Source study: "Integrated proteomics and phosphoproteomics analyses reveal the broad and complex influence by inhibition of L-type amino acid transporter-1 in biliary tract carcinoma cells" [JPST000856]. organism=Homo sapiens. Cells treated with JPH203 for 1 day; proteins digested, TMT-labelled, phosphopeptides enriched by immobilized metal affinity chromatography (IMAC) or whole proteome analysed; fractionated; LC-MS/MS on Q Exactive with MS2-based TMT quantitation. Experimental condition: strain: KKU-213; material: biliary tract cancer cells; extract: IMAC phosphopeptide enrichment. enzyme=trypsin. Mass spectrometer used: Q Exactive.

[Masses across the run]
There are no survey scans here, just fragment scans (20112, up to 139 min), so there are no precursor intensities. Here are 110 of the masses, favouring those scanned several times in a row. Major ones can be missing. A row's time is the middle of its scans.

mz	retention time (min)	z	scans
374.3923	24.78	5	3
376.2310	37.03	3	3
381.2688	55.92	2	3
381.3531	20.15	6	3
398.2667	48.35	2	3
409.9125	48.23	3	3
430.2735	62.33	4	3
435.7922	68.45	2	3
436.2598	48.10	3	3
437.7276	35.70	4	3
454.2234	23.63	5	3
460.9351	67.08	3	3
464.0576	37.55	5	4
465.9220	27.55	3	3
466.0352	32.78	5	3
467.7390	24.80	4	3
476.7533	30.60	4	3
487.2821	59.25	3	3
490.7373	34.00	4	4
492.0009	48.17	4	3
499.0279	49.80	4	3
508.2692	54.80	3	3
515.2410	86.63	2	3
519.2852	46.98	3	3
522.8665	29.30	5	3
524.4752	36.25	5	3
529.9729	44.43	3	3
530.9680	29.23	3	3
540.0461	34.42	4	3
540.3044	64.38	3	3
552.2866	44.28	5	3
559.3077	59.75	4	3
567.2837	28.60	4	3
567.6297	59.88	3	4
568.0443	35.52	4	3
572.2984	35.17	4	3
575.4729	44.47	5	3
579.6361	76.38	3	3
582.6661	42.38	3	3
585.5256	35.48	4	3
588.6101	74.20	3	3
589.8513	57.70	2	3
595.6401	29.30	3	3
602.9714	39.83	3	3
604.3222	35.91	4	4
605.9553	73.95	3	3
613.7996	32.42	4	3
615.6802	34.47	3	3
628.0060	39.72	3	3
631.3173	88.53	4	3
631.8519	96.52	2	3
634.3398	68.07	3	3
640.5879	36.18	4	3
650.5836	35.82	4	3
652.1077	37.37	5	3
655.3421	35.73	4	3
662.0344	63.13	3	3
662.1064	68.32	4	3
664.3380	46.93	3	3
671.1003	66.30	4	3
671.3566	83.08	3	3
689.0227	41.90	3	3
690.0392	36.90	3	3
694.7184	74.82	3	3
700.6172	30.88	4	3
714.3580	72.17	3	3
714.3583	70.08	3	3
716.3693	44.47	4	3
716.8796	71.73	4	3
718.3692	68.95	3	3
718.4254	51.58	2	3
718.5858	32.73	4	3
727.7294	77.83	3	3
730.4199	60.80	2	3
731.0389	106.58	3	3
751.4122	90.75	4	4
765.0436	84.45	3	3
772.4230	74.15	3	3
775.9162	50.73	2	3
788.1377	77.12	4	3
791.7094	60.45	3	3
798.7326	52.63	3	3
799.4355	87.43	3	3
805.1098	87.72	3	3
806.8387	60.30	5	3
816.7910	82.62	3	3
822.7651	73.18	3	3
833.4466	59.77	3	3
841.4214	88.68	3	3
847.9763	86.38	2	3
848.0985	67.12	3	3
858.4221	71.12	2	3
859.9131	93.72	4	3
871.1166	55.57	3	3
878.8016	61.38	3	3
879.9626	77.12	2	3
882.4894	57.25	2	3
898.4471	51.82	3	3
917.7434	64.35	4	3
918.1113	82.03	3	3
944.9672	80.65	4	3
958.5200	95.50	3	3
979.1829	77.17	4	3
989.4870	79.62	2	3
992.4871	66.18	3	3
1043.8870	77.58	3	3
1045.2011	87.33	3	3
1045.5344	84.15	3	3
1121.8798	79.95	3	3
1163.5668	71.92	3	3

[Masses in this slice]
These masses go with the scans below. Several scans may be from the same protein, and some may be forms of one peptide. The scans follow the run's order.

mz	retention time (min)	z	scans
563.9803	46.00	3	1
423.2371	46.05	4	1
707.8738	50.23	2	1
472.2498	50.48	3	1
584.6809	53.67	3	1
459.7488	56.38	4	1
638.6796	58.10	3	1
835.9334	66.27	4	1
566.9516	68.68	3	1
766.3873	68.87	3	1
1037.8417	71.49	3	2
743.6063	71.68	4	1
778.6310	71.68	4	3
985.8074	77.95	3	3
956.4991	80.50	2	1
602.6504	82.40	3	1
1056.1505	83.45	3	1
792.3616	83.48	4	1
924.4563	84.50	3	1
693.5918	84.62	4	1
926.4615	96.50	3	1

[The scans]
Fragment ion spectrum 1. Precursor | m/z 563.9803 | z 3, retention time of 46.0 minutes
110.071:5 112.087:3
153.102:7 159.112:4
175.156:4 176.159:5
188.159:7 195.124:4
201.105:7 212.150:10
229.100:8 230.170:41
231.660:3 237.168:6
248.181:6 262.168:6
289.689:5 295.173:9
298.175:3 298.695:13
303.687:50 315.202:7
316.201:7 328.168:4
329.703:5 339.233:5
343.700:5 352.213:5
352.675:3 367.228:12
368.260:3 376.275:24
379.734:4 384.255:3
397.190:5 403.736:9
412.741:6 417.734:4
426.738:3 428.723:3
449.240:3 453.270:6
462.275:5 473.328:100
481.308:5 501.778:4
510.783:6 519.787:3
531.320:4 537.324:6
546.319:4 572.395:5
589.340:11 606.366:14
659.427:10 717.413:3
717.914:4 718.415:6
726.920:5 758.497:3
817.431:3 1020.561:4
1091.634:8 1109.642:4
Peak identities: {"110.071": "Imm-H", "112.087": "Imm-R-NH3", "201.105": "int PM-CO", "229.100": "int PM", "230.170": "intact tag", "237.168": "y2++", "262.168": "b2++", "303.687": "b3-H3PO4++", "328.168": "int PMV", "339.233": "a1", "352.213": "b4-H3PO4++", "352.675": "b3++", "367.228": "b1", "376.275": "y1", "417.734": "b5-H3PO4++", "473.328": "y2", "510.783": "b7-H3PO4++", "531.320": "p-H3PO4+++", "572.395": "y3", "606.366": "b3-H3PO4", "659.427": "y4", "758.497": "y5", "1020.561": "b7-H3PO4"}
ID: [+229.1629]-HRT[+79.9663]PMVSVPK[+229.1629]
Estimated confidence: near certain
Lower-ranked matches: -

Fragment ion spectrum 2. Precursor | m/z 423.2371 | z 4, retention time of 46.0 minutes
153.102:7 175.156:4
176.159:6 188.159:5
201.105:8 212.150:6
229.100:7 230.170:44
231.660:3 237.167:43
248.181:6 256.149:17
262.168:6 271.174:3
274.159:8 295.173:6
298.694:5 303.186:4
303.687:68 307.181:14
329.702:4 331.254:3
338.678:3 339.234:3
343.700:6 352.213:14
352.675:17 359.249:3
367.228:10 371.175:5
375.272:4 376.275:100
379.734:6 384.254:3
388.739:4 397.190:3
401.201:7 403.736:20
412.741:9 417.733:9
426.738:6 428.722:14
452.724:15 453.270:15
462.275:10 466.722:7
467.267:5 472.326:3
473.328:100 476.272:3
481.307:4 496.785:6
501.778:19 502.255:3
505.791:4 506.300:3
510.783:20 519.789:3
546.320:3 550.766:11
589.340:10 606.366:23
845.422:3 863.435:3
The same neutral mass as scan 1, in a different charge state and at about the same time. Recurring here: that scan's b1, b2++, b3++, y1, y2 and y2++.
Peak identities: {"201.105": "int PM-CO", "229.100": "int PM", "230.170": "intact tag", "237.167": "y2++", "262.168": "b2++", "303.687": "b3-H3PO4++", "339.234": "a1", "352.213": "b4-H3PO4++", "352.675": "b3++", "359.249": "y1-NH3", "367.228": "b1", "376.275": "y1", "401.201": "b4++", "417.733": "b5-H3PO4++", "466.722": "b5++", "467.267": "b6-H3PO4++", "473.328": "y2", "506.300": "b2-NH3", "510.783": "b7-H3PO4++", "550.766": "b7-H2O++", "606.366": "b3-H3PO4"}
ID: [+229.1629]-HRT[+79.9663]PMVSVPK[+229.1629]
Estimated confidence: near certain
Lower-ranked matches: -

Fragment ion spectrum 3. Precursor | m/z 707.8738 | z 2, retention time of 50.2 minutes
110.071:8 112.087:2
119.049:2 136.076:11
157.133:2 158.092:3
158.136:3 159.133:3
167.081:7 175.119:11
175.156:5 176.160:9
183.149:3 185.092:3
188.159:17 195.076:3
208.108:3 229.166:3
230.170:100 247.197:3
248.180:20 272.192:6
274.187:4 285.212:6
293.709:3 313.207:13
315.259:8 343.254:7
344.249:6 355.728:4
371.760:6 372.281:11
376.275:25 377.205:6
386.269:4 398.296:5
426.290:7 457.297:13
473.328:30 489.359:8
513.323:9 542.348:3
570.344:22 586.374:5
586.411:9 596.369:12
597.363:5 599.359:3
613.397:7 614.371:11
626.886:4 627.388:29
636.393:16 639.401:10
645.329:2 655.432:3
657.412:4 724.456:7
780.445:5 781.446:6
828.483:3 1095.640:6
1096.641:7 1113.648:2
Peak identities: {"230.170": "intact tag", "376.275": "y1", "377.205": "b1", "426.290": "b2-CH4SO", "473.328": "y2", "513.323": "b3-CH4SO", "542.348": "y3-H2O", "639.401": "y4-H2O", "657.412": "y4"}
ID: [+229.1629]-M[+15.9949]IST[+79.9663]PSPK[+229.1629]
Estimated confidence: likely
Lower-ranked matches: [+229.1629]-M[+15.9949]IS[+79.9663]TPSPK[+229.1629] [long shot]
Too few site-determining ions to place the modification firmly.

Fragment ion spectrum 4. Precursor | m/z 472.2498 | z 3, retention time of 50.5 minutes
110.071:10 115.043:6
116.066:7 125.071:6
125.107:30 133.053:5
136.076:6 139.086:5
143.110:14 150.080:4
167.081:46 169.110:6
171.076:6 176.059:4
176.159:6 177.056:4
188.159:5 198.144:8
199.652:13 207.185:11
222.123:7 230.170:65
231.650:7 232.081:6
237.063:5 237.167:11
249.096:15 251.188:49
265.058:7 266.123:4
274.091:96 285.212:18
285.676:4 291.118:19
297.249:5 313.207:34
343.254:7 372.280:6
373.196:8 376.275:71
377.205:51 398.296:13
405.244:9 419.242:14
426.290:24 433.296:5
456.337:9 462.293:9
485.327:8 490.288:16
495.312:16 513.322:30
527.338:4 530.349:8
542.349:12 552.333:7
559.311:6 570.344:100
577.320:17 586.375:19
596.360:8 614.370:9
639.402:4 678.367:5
Peak identities: {"230.170": "intact tag", "237.167": "y2++", "376.275": "y1", "377.205": "b1", "426.290": "b2-CH4SO", "462.293": "a2", "490.288": "b2", "513.322": "b3-CH4SO", "542.349": "y3-H3PO4", "559.311": "b3-H2O", "577.320": "b3", "614.370": "b4-CH4SO", "639.402": "y4-H3PO4", "678.367": "b4"}
ID: [+229.1629]-M[+15.9949]ISTPS[+79.9663]PK[+229.1629]
Estimated confidence: very likely
Lower-ranked matches: -

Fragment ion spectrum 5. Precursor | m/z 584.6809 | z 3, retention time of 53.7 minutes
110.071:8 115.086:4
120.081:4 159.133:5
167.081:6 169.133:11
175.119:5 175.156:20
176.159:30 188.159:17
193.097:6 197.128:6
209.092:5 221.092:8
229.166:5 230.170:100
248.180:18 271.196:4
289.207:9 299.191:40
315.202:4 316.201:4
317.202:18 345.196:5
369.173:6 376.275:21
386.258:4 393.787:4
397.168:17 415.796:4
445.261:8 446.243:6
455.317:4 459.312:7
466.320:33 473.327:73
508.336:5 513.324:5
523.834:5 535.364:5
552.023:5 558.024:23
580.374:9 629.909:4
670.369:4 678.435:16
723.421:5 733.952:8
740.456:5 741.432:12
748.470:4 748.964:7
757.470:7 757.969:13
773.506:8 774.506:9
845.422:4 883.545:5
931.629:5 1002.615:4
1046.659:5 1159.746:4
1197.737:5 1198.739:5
Peak identities: {"230.170": "intact tag", "369.173": "a1", "376.275": "y1", "397.168": "b1", "415.796": "y3++", "455.317": "y2-H2O", "466.320": "y4++", "473.327": "y2", "523.834": "y5++", "552.023": "p-H3PO4+++", "580.374": "y6++", "629.909": "y7++", "678.435": "y8++", "723.421": "b5-H3PO4", "883.545": "int PVLDTK[+229.1629]", "931.629": "y4", "1046.659": "y5", "1159.746": "y6"}
ID: [+229.1629]-S[+79.9663]PVLDTK[+229.1629]PK[+229.1629]
Estimated confidence: near certain
Lower-ranked matches: -

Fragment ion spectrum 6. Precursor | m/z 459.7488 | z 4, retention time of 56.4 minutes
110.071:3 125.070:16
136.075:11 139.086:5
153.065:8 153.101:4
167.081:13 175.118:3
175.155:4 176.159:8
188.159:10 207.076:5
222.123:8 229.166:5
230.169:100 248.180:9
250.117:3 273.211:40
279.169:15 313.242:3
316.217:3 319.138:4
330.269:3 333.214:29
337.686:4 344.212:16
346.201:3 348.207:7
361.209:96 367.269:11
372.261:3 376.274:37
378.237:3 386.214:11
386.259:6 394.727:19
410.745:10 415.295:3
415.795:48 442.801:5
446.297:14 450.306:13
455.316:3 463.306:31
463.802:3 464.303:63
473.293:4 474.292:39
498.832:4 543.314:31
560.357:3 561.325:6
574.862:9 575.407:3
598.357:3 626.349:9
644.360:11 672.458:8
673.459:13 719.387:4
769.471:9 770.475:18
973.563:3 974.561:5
Peak identities: {"230.169": "intact tag", "333.214": "a1", "361.209": "b1", "367.269": "y2++", "376.274": "y1", "415.795": "y3++", "446.297": "a2", "450.306": "y4-H3PO4++", "474.292": "b2", "498.832": "y5-H3PO4++", "543.314": "b3-H2O", "561.325": "b3", "644.360": "b4-H3PO4"}
ID: [+229.1629]-MIST[+79.9663]PS[+79.9663]PK[+229.1629]K[+229.1629]
Estimated confidence: very likely
Lower-ranked matches: -

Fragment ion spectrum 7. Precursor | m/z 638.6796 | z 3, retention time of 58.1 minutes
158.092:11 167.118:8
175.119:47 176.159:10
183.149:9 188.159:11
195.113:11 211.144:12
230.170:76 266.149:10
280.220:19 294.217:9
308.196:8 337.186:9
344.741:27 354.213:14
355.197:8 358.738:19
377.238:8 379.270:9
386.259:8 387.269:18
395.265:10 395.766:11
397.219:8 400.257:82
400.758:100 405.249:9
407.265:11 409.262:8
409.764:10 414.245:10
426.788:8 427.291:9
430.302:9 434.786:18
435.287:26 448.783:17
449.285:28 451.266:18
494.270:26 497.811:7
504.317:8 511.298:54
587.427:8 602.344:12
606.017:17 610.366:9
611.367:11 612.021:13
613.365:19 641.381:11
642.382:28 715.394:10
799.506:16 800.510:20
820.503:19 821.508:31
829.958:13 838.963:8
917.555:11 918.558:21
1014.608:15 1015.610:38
Peak identities: {"158.092": "y1-NH3", "175.119": "y1", "230.170": "intact tag", "377.238": "b1", "387.269": "y3", "602.344": "b7-H3PO4++", "606.017": "p-H3PO4+++", "613.365": "y5", "715.394": "b9-H3PO4++"}
ID: [+229.1629]-FQTGNK[+229.1629]S[+79.9663]PEVLR
Estimated confidence: toss-up
Lower-ranked matches: [+229.1629]-FQT[+79.9663]GNK[+229.1629]SPEVLR [long shot]
Too few site-determining ions to place the modification firmly.

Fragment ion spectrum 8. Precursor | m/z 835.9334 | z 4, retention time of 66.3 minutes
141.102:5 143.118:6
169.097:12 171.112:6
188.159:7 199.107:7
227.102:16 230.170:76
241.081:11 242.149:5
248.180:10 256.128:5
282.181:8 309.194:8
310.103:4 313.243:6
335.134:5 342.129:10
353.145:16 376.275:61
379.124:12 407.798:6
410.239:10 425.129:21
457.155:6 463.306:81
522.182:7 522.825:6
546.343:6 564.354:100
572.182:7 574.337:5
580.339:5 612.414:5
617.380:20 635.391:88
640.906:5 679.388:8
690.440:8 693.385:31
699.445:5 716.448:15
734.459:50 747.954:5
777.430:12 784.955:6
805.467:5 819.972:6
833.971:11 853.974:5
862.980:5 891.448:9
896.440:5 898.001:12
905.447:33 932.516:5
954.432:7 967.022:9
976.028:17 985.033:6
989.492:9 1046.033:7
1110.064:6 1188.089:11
Peak identities: nothing assigned
ID: no confident match

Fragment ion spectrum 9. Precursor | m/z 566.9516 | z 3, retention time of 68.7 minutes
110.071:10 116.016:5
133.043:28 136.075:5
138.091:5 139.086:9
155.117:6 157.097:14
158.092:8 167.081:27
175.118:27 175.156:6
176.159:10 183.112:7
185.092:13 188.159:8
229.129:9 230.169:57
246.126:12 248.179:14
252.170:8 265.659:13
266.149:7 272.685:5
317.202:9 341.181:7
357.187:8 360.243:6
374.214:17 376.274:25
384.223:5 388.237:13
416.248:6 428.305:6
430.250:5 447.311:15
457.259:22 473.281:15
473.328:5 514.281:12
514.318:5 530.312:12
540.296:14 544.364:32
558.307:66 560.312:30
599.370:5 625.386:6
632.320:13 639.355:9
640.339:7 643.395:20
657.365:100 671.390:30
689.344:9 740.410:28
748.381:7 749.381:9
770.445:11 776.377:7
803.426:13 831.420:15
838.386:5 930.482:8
Peak identities: {"133.043": "Imm-C(cam)", "157.097": "int VG", "158.092": "y1-NH3", "167.081": "int PS-H2O", "175.118": "y1", "185.092": "int PS", "229.129": "y2-NH3", "230.169": "intact tag", "317.202": "b1", "341.181": "int PSVG", "357.187": "y4-NH3", "360.243": "a2", "374.214": "y4", "388.237": "b2", "457.259": "b3-H2O", "473.281": "y5", "558.307": "b4-H3PO4", "560.312": "y6", "639.355": "y7-H2O", "640.339": "y7-NH3", "657.365": "y7", "671.390": "b5-H3PO4", "770.445": "y8", "831.420": "b6-H3PO4", "930.482": "y9"}
ID: [+229.1629]-SAST[+79.9663]LC[+57.0215]LPSVGAAR
Estimated confidence: toss-up
Lower-ranked matches: [+229.1629]-SAS[+79.9663]TLC[+57.0215]LPSVGAAR [toss-up]
Too few site-determining ions to place the modification firmly.

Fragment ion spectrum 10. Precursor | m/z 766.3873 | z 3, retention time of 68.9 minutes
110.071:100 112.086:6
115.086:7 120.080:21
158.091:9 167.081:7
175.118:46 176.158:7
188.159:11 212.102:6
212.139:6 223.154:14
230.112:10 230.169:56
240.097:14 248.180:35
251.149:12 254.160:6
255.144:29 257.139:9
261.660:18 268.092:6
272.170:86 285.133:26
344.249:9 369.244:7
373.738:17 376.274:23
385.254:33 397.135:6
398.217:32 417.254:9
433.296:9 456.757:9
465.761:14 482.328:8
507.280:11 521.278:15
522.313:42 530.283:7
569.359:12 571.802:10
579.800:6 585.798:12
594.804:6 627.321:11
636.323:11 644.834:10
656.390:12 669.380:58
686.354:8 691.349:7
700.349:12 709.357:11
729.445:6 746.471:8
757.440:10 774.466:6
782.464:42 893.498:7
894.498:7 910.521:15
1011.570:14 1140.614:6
Peak identities: {"110.071": "Imm-H", "112.086": "Imm-R-NH3", "120.080": "Imm-F", "158.091": "y1-NH3", "175.118": "y1", "212.102": "int TQ-H2O", "223.154": "int HI-CO", "230.112": "int TQ", "230.169": "intact tag", "251.149": "int HI", "254.160": "y2-H2O", "255.144": "y2-NH3", "257.139": "int FH-CO", "261.660": "y4++", "272.170": "y2", "285.133": "int FH", "385.254": "y3", "398.217": "int LFH", "465.761": "b7-H3PO4++", "482.328": "b2-NH3", "522.313": "y4", "530.283": "b8-H3PO4++", "569.359": "b3-NH3", "594.804": "b9-H3PO4++", "656.390": "b4-NH3", "669.380": "y5", "709.357": "b11-H3PO4++", "746.471": "a5", "757.440": "b5-NH3", "774.466": "b5", "782.464": "y6", "893.498": "y7-NH3", "894.498": "y7-NH3 iso1", "910.521": "y7", "1011.570": "y8", "1140.614": "y9"}
ID: [+229.1629]-RLSSTSS[+79.9663]EETQLFHIPR
Estimated confidence: toss-up
Lower-ranked matches: [+229.1629]-RLSSTS[+79.9663]SEETQLFHIPR [long shot]
Too few site-determining ions to place the modification firmly.

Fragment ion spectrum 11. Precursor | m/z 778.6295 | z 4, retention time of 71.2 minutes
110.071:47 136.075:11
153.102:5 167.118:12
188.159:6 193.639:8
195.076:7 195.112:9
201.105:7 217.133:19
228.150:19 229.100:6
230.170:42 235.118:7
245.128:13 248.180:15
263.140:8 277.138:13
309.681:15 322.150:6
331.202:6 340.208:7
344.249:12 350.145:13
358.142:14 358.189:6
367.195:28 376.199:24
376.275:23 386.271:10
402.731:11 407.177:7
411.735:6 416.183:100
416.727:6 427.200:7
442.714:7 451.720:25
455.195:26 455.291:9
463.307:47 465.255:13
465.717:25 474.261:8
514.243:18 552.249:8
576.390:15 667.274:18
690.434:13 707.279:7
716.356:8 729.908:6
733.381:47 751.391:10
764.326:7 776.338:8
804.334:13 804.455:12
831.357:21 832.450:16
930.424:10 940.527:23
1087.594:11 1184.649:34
Peak identities: {"110.071": "Imm-H", "136.075": "Imm-Y", "167.118": "int PP-CO", "193.639": "b1++", "195.112": "int PP", "201.105": "int PM-CO", "217.133": "int PF-CO", "228.150": "b2-H3PO4++", "229.100": "int PM", "230.170": "intact tag", "235.118": "int HP", "245.128": "int PF", "277.138": "b2++", "309.681": "b3-H3PO4++", "350.145": "int PDH", "358.142": "int PME", "367.195": "b4-H3PO4++", "376.275": "y1", "386.271": "b1", "407.177": "b4-H2O++", "416.183": "b4++", "416.727": "b5-H3PO4++", "455.195": "int PPME", "455.291": "b2-H3PO4", "463.307": "y2", "465.255": "b6-H3PO4++", "465.717": "b5++", "514.243": "b6++", "552.249": "int PPPME", "576.390": "y3", "667.274": "int PPMEPD", "690.434": "y4", "707.279": "int PMEPDH", "733.381": "b4-H3PO4", "831.357": "b4", "832.450": "b5-H3PO4", "930.424": "b5", "940.527": "y6", "1087.594": "y7", "1184.649": "y8"}
ID: [+229.1629]-RS[+79.9663]YDVPPPPMEPDHPFYSNISK[+229.1629]
Estimated confidence: near certain
Lower-ranked matches: -

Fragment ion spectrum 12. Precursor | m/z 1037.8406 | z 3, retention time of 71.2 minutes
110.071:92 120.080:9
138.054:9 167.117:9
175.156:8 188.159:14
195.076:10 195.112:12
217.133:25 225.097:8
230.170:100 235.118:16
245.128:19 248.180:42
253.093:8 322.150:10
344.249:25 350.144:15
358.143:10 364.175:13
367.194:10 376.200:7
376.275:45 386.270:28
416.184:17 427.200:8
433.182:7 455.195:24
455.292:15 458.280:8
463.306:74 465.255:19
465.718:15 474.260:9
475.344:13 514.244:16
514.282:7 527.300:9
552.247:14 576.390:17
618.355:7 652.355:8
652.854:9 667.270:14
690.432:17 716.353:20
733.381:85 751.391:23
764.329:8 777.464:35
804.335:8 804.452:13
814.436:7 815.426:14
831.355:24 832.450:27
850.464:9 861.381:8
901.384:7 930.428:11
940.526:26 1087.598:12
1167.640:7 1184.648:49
Same neutral mass as scan 11, at another charge and at about the same time. Shared peaks include scan 11's b6++, y1, y2, y3, y4, y6, y7 and y8.
Peak identities: {"110.071": "Imm-H", "120.080": "Imm-F", "167.117": "int PP-CO", "195.112": "int PP", "217.133": "int PF-CO", "225.097": "int DH-CO", "230.170": "intact tag", "235.118": "int HP", "245.128": "int PF", "253.093": "int DH", "350.144": "int PDH", "358.143": "int PME", "367.194": "b4-H3PO4++", "376.275": "y1", "386.270": "b1", "416.184": "b4++", "455.195": "int PPME", "455.292": "b2-H3PO4", "463.306": "y2", "465.255": "b6-H3PO4++", "465.718": "b5++", "514.244": "b6++", "552.247": "int PPPME", "576.390": "y3", "618.355": "b3-H3PO4", "652.355": "y9-H2O++", "652.854": "y9-H2O++ iso1", "667.270": "int PPMEPD", "690.432": "y4", "733.381": "b4-H3PO4", "777.464": "y5", "831.355": "b4", "832.450": "b5-H3PO4", "930.428": "b5", "940.526": "y6", "1087.598": "y7", "1184.648": "y8"}
ID: [+229.1629]-RS[+79.9663]YDVPPPPMEPDHPFYSNISK[+229.1629]
Estimated confidence: near certain
Lower-ranked matches: -

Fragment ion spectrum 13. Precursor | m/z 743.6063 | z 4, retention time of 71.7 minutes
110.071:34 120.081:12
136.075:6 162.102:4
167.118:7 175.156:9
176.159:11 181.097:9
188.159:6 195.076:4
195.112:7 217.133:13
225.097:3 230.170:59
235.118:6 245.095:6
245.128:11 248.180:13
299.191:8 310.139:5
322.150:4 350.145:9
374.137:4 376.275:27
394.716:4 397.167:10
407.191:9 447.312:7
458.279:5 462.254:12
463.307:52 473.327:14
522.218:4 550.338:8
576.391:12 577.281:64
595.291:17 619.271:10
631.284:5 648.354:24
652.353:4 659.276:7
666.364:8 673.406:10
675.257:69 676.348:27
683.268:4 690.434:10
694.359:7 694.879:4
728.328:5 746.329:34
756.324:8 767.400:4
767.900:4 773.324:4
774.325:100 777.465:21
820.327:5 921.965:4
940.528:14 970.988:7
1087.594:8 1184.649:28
Against scan 11, this peptide measures about 140.09 Da lighter. Shared peaks include scan 11's y1, y2, y3, y4, y6, y7 and y8.
Peak identities: {"110.071": "Imm-H", "120.081": "Imm-F", "136.075": "Imm-Y", "167.118": "int PP-CO", "195.112": "int PP", "217.133": "int PF-CO", "230.170": "intact tag", "235.118": "int HP", "245.095": "int PM[+15.9949]", "245.128": "int PF", "350.145": "int PDH", "374.137": "int PM[+15.9949]E", "376.275": "y1", "397.167": "b1", "462.254": "b2-H3PO4", "463.307": "y2", "576.391": "y3", "577.281": "b3-H3PO4", "652.353": "y9-H2O++", "673.406": "y4-NH3", "675.257": "b3", "676.348": "b4-H3PO4", "683.268": "int PPM[+15.9949]EPD", "690.434": "y4", "746.329": "a4", "767.400": "y11++", "767.900": "y11++ iso1", "774.325": "b4", "777.465": "y5", "940.528": "y6", "1087.594": "y7", "1184.649": "y8"}
ID: [+229.1629]-S[+79.9663]YDVPPPPM[+15.9949]EPDHPFYSNISK[+229.1629]
Estimated confidence: near certain
Lower-ranked matches: -

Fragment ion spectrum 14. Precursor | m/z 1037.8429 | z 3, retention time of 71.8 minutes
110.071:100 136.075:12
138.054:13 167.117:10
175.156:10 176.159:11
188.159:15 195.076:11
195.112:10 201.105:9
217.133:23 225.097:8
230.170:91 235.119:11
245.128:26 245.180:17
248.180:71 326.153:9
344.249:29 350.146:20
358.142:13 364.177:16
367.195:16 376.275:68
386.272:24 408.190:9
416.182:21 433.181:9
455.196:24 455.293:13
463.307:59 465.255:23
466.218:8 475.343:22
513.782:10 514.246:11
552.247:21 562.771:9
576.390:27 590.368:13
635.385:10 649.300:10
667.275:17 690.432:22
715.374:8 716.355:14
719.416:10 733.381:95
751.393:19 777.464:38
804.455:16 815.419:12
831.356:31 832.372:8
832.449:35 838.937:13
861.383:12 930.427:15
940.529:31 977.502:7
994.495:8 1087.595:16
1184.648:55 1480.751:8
The same precursor as scan 12. The peaks in common include that scan's y1, y2, y3, y4, y5, y6, y7 and y8.
Peak identities: {"110.071": "Imm-H", "136.075": "Imm-Y", "167.117": "int PP-CO", "195.112": "int PP", "217.133": "int PF-CO", "230.170": "intact tag", "235.119": "int HP", "245.128": "int PF", "326.153": "int PPM", "350.146": "int PDH", "358.142": "int PME", "367.195": "b4-H3PO4++", "376.275": "y1", "386.272": "b1", "408.190": "int PFY", "416.182": "b4++", "455.196": "int PPME", "455.293": "b2-H3PO4", "463.307": "y2", "465.255": "b6-H3PO4++", "513.782": "b7-H3PO4++", "514.246": "b6++", "552.247": "int PPPME", "562.771": "b7++", "576.390": "y3", "649.300": "int PPPPME", "667.275": "int PPMEPD", "690.432": "y4", "733.381": "b4-H3PO4", "777.464": "y5", "831.356": "b4", "832.449": "b5-H3PO4", "930.427": "b5", "940.529": "y6", "994.495": "y15++", "1087.595": "y7", "1184.648": "y8", "1480.751": "b11-H3PO4"}
ID: [+229.1629]-RS[+79.9663]YDVPPPPMEPDHPFYSNISK[+229.1629]
Estimated confidence: near certain
Lower-ranked matches: -

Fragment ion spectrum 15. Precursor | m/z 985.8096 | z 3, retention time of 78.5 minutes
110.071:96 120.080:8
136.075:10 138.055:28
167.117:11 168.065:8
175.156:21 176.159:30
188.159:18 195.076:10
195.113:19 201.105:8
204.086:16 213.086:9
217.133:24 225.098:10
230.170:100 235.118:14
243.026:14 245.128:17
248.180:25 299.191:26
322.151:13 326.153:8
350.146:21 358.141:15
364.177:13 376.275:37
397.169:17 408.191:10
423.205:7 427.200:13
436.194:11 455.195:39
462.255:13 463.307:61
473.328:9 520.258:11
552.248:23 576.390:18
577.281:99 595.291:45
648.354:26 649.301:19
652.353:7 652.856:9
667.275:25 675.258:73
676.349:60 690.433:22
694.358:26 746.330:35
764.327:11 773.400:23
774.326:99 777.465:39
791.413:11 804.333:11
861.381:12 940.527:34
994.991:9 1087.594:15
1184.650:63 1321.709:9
Relative to scan 13, the neutral mass is about 15.99 Da lighter. The peaks in common include that scan's y1, y2, y3, y4, y5, y6, y7 and y8.
Peak identities: {"110.071": "Imm-H", "120.080": "Imm-F", "136.075": "Imm-Y", "167.117": "int PP-CO", "195.113": "int PP", "213.086": "int PD", "217.133": "int PF-CO", "230.170": "intact tag", "235.118": "int HP", "245.128": "int PF", "326.153": "int PPM", "350.146": "int PDH", "358.141": "int PME", "376.275": "y1", "397.169": "b1", "408.191": "int PFY", "423.205": "int PPPM", "455.195": "int PPME", "462.255": "b2-H3PO4", "463.307": "y2", "520.258": "int PPPPM", "552.248": "int PPPME", "576.390": "y3", "577.281": "b3-H3PO4", "649.301": "int PPPPME", "652.353": "y9-H2O++", "652.856": "y9-H2O++ iso1", "667.275": "int PPMEPD", "675.258": "b3", "676.349": "b4-H3PO4", "690.433": "y4", "746.330": "a4", "773.400": "b5-H3PO4", "774.326": "b4", "777.465": "y5", "940.527": "y6", "1087.594": "y7", "1184.650": "y8", "1321.709": "y9"}
ID: [+229.1629]-S[+79.9663]YDVPPPPMEPDHPFYSNISK[+229.1629]
Estimated confidence: near certain
Lower-ranked matches: -

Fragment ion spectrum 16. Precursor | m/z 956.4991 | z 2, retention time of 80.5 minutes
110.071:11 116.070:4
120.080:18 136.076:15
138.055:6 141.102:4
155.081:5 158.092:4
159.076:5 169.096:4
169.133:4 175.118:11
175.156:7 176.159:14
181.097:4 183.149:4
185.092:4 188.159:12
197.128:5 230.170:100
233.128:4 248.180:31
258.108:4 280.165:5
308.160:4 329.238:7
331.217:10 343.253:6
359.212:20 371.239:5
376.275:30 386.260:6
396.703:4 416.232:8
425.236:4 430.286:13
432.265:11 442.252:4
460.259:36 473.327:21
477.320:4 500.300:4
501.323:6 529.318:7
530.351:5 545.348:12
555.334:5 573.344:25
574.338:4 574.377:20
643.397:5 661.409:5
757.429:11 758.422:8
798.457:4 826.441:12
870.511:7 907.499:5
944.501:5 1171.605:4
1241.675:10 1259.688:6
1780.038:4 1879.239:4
Peak identities: {"230.170": "intact tag", "331.217": "a1", "359.212": "b1", "376.275": "y1", "432.265": "a2", "442.252": "b2-H2O", "460.259": "b2", "477.320": "y2", "545.348": "a3", "555.334": "b3-H2O", "573.344": "b3", "574.377": "y3", "643.397": "y4-H3PO4", "757.429": "b5", "758.422": "y5-H3PO4", "870.511": "b6", "907.499": "p-H3PO4++", "944.501": "y6-H3PO4", "1171.605": "b8", "1241.675": "y9-H3PO4"}
ID: [+229.1629]-ETLPSIWDS[+79.9663]PTK[+229.1629]
Estimated confidence: near certain
Lower-ranked matches: -

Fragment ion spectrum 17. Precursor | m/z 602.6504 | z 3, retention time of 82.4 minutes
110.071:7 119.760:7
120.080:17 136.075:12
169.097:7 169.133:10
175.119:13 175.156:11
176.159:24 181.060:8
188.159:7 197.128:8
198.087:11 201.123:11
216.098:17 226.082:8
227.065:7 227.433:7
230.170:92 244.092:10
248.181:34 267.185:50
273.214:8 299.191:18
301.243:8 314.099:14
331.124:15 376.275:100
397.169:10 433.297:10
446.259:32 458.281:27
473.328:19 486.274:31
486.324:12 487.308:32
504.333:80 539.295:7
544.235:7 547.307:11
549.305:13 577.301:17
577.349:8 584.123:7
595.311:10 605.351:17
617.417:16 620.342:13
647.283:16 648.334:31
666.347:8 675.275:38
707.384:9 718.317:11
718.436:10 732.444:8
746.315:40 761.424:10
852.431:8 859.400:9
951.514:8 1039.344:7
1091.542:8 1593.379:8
Peak identities: {"120.080": "Imm-F", "198.087": "int SQ-H2O", "201.123": "int LS", "216.098": "int SQ", "230.170": "intact tag", "244.092": "int QD", "331.124": "int SQD", "376.275": "y1", "397.169": "b1", "446.259": "b2-H3PO4", "486.324": "y2-H2O", "487.308": "y2-NH3", "504.333": "y2", "544.235": "b2", "577.301": "b3-H3PO4", "617.417": "y3", "647.283": "a3", "648.334": "b4-H3PO4", "675.275": "b3", "718.317": "a4", "732.444": "y4", "746.315": "b4", "761.424": "b5-H3PO4", "859.400": "b5", "1091.542": "b8-H3PO4"}
ID: [+229.1629]-S[+79.9663]FMALSQDIQK[+229.1629]
Estimated confidence: near certain
Lower-ranked matches: -

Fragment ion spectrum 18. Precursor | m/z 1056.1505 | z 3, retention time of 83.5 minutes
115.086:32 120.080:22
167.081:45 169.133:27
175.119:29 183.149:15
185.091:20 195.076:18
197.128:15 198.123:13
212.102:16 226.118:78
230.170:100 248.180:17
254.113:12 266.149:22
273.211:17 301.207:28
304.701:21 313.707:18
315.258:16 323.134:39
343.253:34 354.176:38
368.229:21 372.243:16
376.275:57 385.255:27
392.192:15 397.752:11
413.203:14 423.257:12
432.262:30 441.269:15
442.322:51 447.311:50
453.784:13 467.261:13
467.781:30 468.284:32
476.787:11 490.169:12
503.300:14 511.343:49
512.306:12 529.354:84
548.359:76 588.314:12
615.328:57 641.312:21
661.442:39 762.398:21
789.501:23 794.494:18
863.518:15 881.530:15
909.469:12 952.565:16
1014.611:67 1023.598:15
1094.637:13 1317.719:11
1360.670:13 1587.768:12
Peak identities: {"120.080": "Imm-F", "175.119": "y1", "230.170": "intact tag", "273.211": "a1", "301.207": "b1", "368.229": "y3-NH3", "372.243": "b2", "385.255": "y3", "615.328": "b4", "762.398": "b5", "909.469": "b6", "1360.670": "y11"}
ID: [+229.1629]-AAQDFFS[+79.9663]TC[+57.0215]RSPEAC[+57.0215]C[+57.0215]ELTLQPLR
Estimated confidence: toss-up
Lower-ranked matches: [+229.1629]-AAQDFFSTC[+57.0215]RS[+79.9663]PEAC[+57.0215]C[+57.0215]ELTLQPLR [long shot]; [+229.1629]-AAQDFFST[+79.9663]C[+57.0215]RSPEAC[+57.0215]C[+57.0215]ELTLQPLR [long shot]
Too few site-determining ions to place the modification firmly.

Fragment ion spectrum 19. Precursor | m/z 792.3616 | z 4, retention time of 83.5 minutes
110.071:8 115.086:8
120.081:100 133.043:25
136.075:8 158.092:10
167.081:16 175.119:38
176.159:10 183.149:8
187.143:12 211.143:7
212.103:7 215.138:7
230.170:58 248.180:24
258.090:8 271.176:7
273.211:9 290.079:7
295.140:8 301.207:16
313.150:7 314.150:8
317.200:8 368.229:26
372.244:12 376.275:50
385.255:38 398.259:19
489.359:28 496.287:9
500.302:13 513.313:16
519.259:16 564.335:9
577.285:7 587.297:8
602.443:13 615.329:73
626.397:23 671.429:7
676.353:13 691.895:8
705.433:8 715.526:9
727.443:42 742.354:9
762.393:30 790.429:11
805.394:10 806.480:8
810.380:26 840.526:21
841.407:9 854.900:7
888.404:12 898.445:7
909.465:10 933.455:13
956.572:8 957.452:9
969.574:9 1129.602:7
Peak identities: {"120.081": "Imm-F", "133.043": "Imm-C(cam)", "158.092": "y1-NH3", "175.119": "y1", "183.149": "int PL-CO", "187.143": "int LT-CO", "211.143": "int PL", "215.138": "int LT", "230.170": "intact tag", "271.176": "y2-NH3", "273.211": "a1", "290.079": "int C[+57.0215]E", "301.207": "b1", "368.229": "y3-NH3", "372.244": "b2", "385.255": "y3", "496.287": "y4-NH3", "500.302": "b3", "513.313": "y4", "615.329": "b4", "626.397": "y5", "727.443": "y6", "762.393": "b5", "840.526": "y7", "854.900": "b13-H3PO4++", "909.465": "b6", "969.574": "y8", "1129.602": "y9"}
ID: [+229.1629]-AAQDFFSTC[+57.0215]RS[+79.9663]PEAC[+57.0215]C[+57.0215]ELTLQPLR
Estimated confidence: toss-up
Lower-ranked matches: [+229.1629]-AAQDFFS[+79.9663]TC[+57.0215]RSPEAC[+57.0215]C[+57.0215]ELTLQPLR [long shot]; [+229.1629]-AAQDFFST[+79.9663]C[+57.0215]RSPEAC[+57.0215]C[+57.0215]ELTLQPLR [long shot]
Too few site-determining ions to place the modification firmly.

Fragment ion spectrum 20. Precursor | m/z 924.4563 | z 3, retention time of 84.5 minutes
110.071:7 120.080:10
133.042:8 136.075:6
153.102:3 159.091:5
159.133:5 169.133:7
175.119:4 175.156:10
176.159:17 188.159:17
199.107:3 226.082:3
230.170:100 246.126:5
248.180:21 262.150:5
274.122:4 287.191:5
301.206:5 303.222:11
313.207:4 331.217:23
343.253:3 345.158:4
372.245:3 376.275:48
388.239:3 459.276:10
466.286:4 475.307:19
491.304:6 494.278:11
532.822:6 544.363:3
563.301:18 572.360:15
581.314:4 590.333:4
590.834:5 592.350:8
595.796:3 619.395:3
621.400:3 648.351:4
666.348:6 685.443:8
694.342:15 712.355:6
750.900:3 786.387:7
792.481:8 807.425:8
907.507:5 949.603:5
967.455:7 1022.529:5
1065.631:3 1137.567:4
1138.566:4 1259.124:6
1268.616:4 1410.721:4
Peak identities: {"133.042": "Imm-C(cam)", "136.075": "Imm-Y", "230.170": "intact tag", "303.222": "a1", "331.217": "b1", "345.158": "int C[+57.0215]LA", "376.275": "y1", "466.286": "a2", "475.307": "y4++", "491.304": "y2", "494.278": "b2", "532.822": "y5++", "563.301": "b3-H3PO4", "590.333": "y6++", "590.834": "y6++ iso1", "592.350": "y3", "694.342": "b4-H3PO4", "807.425": "b5-H3PO4", "949.603": "y4", "967.455": "b6-H3PO4"}
ID: [+229.1629]-TYS[+79.9663]MIC[+57.0215]LAIDDDDK[+229.1629]TDK[+229.1629]
Estimated confidence: near certain
Lower-ranked matches: -

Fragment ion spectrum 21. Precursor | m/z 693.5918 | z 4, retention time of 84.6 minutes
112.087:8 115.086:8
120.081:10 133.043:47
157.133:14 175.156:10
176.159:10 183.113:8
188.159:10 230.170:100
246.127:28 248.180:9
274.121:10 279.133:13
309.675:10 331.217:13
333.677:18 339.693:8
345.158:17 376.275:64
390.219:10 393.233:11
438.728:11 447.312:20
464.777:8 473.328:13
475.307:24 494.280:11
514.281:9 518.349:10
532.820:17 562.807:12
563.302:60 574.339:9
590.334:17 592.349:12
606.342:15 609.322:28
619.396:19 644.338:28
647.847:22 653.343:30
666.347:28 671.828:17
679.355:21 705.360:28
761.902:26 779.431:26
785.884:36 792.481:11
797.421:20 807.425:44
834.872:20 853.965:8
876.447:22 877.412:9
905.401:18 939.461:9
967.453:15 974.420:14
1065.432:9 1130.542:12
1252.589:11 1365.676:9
The same neutral mass as scan 20, at another charge and at about the same time. Shared peaks include scan 20's b1, b2, y1, y3, y4++, y5++ and y6++.
Peak identities: {"133.043": "Imm-C(cam)", "230.170": "intact tag", "331.217": "b1", "345.158": "int C[+57.0215]LA", "376.275": "y1", "475.307": "y4++", "494.280": "b2", "532.820": "y5++", "563.302": "b3-H3PO4", "574.339": "y3-H2O", "590.334": "y6++", "592.349": "y3", "647.847": "y7++", "705.360": "y8++", "761.902": "y9++", "797.421": "y10++", "807.425": "b5-H3PO4", "853.965": "y11++", "877.412": "a5", "905.401": "b5", "967.453": "b6-H3PO4", "1065.432": "b6", "1130.542": "y15-H2O++"}
ID: [+229.1629]-TYS[+79.9663]MIC[+57.0215]LAIDDDDK[+229.1629]TDK[+229.1629]
Estimated confidence: near certain
Lower-ranked matches: -

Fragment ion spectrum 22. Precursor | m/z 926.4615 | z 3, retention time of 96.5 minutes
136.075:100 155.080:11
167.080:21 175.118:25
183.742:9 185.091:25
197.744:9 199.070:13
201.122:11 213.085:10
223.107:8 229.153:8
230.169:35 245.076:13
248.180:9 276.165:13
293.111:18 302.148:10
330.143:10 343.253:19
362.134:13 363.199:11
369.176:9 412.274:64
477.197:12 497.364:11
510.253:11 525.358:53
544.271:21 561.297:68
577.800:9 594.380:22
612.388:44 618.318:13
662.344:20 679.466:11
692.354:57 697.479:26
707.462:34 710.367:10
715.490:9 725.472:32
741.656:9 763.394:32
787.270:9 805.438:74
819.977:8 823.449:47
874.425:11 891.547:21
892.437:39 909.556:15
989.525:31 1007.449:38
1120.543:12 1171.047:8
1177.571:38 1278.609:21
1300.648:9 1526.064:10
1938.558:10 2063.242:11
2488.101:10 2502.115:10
Peak identities: {"136.075": "Imm-Y", "167.080": "int PS-H2O", "175.118": "y1", "185.091": "int PS", "201.122": "int IS", "230.169": "intact tag", "245.076": "int DE", "276.165": "y2", "293.111": "int YE", "343.253": "b1", "363.199": "y3", "412.274": "b2-H3PO4", "477.197": "int PSYE", "510.253": "b2", "525.358": "b3-H3PO4", "544.271": "y5-NH3", "561.297": "y5", "612.388": "b4-H3PO4", "662.344": "y6", "692.354": "b4-H2O", "710.367": "b4", "725.472": "b5-H3PO4", "763.394": "y7", "805.438": "b5-H2O", "823.449": "b5", "874.425": "y8-H2O", "892.437": "y8", "909.556": "b7-H3PO4", "989.525": "b7-H2O", "1007.449": "y9", "1120.543": "y10", "1177.571": "y11", "1278.609": "y12"}
ID: [+229.1629]-LS[+79.9663]ISLPSYESLTGLDETTPTSTR
Estimated confidence: near certain
Lower-ranked matches: -

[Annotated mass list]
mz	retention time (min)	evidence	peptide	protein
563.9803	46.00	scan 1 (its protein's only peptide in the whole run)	[+229.1629]-HRT[+79.9663]PMVSVPK[+229.1629]	OSBPL8 (rests on one peptide)
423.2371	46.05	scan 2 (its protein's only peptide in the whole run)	[+229.1629]-HRT[+79.9663]PMVSVPK[+229.1629]	OSBPL8 (rests on one peptide)
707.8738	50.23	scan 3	[+229.1629]-M[+15.9949]IST[+79.9663]PSPK[+229.1629] (site uncertain)	NCBP3
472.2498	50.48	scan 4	[+229.1629]-M[+15.9949]ISTPS[+79.9663]PK[+229.1629]	NCBP3
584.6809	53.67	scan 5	[+229.1629]-S[+79.9663]PVLDTK[+229.1629]PK[+229.1629]	CLCC1
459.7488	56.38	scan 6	[+229.1629]-MIST[+79.9663]PS[+79.9663]PK[+229.1629]K[+229.1629]	NCBP3
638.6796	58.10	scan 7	[+229.1629]-FQTGNK[+229.1629]S[+79.9663]PEVLR (site uncertain)	CLCC1
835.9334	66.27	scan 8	unlabelled	-
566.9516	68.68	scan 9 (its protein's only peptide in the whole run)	[+229.1629]-SAST[+79.9663]LC[+57.0215]LPSVGAAR (site uncertain)	RHPN2 (or a close relative) (rests on one peptide)
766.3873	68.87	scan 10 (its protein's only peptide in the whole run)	[+229.1629]-RLSSTSS[+79.9663]EETQLFHIPR (site uncertain)	PROM2 (rests on one peptide)
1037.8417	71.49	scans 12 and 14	[+229.1629]-RS[+79.9663]YDVPPPPMEPDHPFYSNISK[+229.1629]	PGAM4 (or a close relative)
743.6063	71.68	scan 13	[+229.1629]-S[+79.9663]YDVPPPPM[+15.9949]EPDHPFYSNISK[+229.1629]	PGAM4 (or a close relative)
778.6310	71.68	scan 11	[+229.1629]-RS[+79.9663]YDVPPPPMEPDHPFYSNISK[+229.1629]	PGAM4 (or a close relative)
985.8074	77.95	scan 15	[+229.1629]-S[+79.9663]YDVPPPPMEPDHPFYSNISK[+229.1629]	PGAM4 (or a close relative)
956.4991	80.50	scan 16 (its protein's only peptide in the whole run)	[+229.1629]-ETLPSIWDS[+79.9663]PTK[+229.1629]	ALG5 (rests on one peptide)
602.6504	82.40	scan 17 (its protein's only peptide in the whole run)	[+229.1629]-S[+79.9663]FMALSQDIQK[+229.1629]	CAPRIN1 (rests on one peptide)
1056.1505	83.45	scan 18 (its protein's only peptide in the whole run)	[+229.1629]-AAQDFFS[+79.9663]TC[+57.0215]RSPEAC[+57.0215]C[+57.0215]ELTLQPLR (site uncertain)	UROD (rests on one peptide)
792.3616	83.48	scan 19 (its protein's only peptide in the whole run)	[+229.1629]-AAQDFFSTC[+57.0215]RS[+79.9663]PEAC[+57.0215]C[+57.0215]ELTLQPLR (site uncertain)	UROD (rests on one peptide)
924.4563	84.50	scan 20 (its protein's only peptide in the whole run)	[+229.1629]-TYS[+79.9663]MIC[+57.0215]LAIDDDDK[+229.1629]TDK[+229.1629]	RHPN2 (rests on one peptide)
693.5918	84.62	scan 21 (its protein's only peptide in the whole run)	[+229.1629]-TYS[+79.9663]MIC[+57.0215]LAIDDDDK[+229.1629]TDK[+229.1629]	RHPN2 (rests on one peptide)
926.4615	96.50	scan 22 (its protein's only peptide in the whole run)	[+229.1629]-LS[+79.9663]ISLPSYESLTGLDETTPTSTR	TMEM51 (rests on one peptide)

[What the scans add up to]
- Scans 3, 4 and 6: 2 peptides of Nuclear cap-binding protein subunit 3 (NCBP3, Q53F19). These scans cover residues 410-418 of its 620 residues.
- Scans 5 and 7: 2 peptides of Chloride channel CLIC-like protein 1 (CLCC1, Q96S66). These scans cover residues 432-443 and 464-472 of its 551 residues.
- Scans 9, 20 and 21: 2 peptides of Rhophilin-2 (RHPN2, Q8IUC4). These scans cover residues 614-630 and 652-665 of its 686 residues. 1 of the peptides could also come from a close relative.
- Scans 11, 12, 13, 14 and 15: 2 peptides of Probable phosphoglycerate mutase 4 (PGAM4, Q8N0Y7). These scans cover residues 117-138 of its 254 residues. Each could also come from a close relative.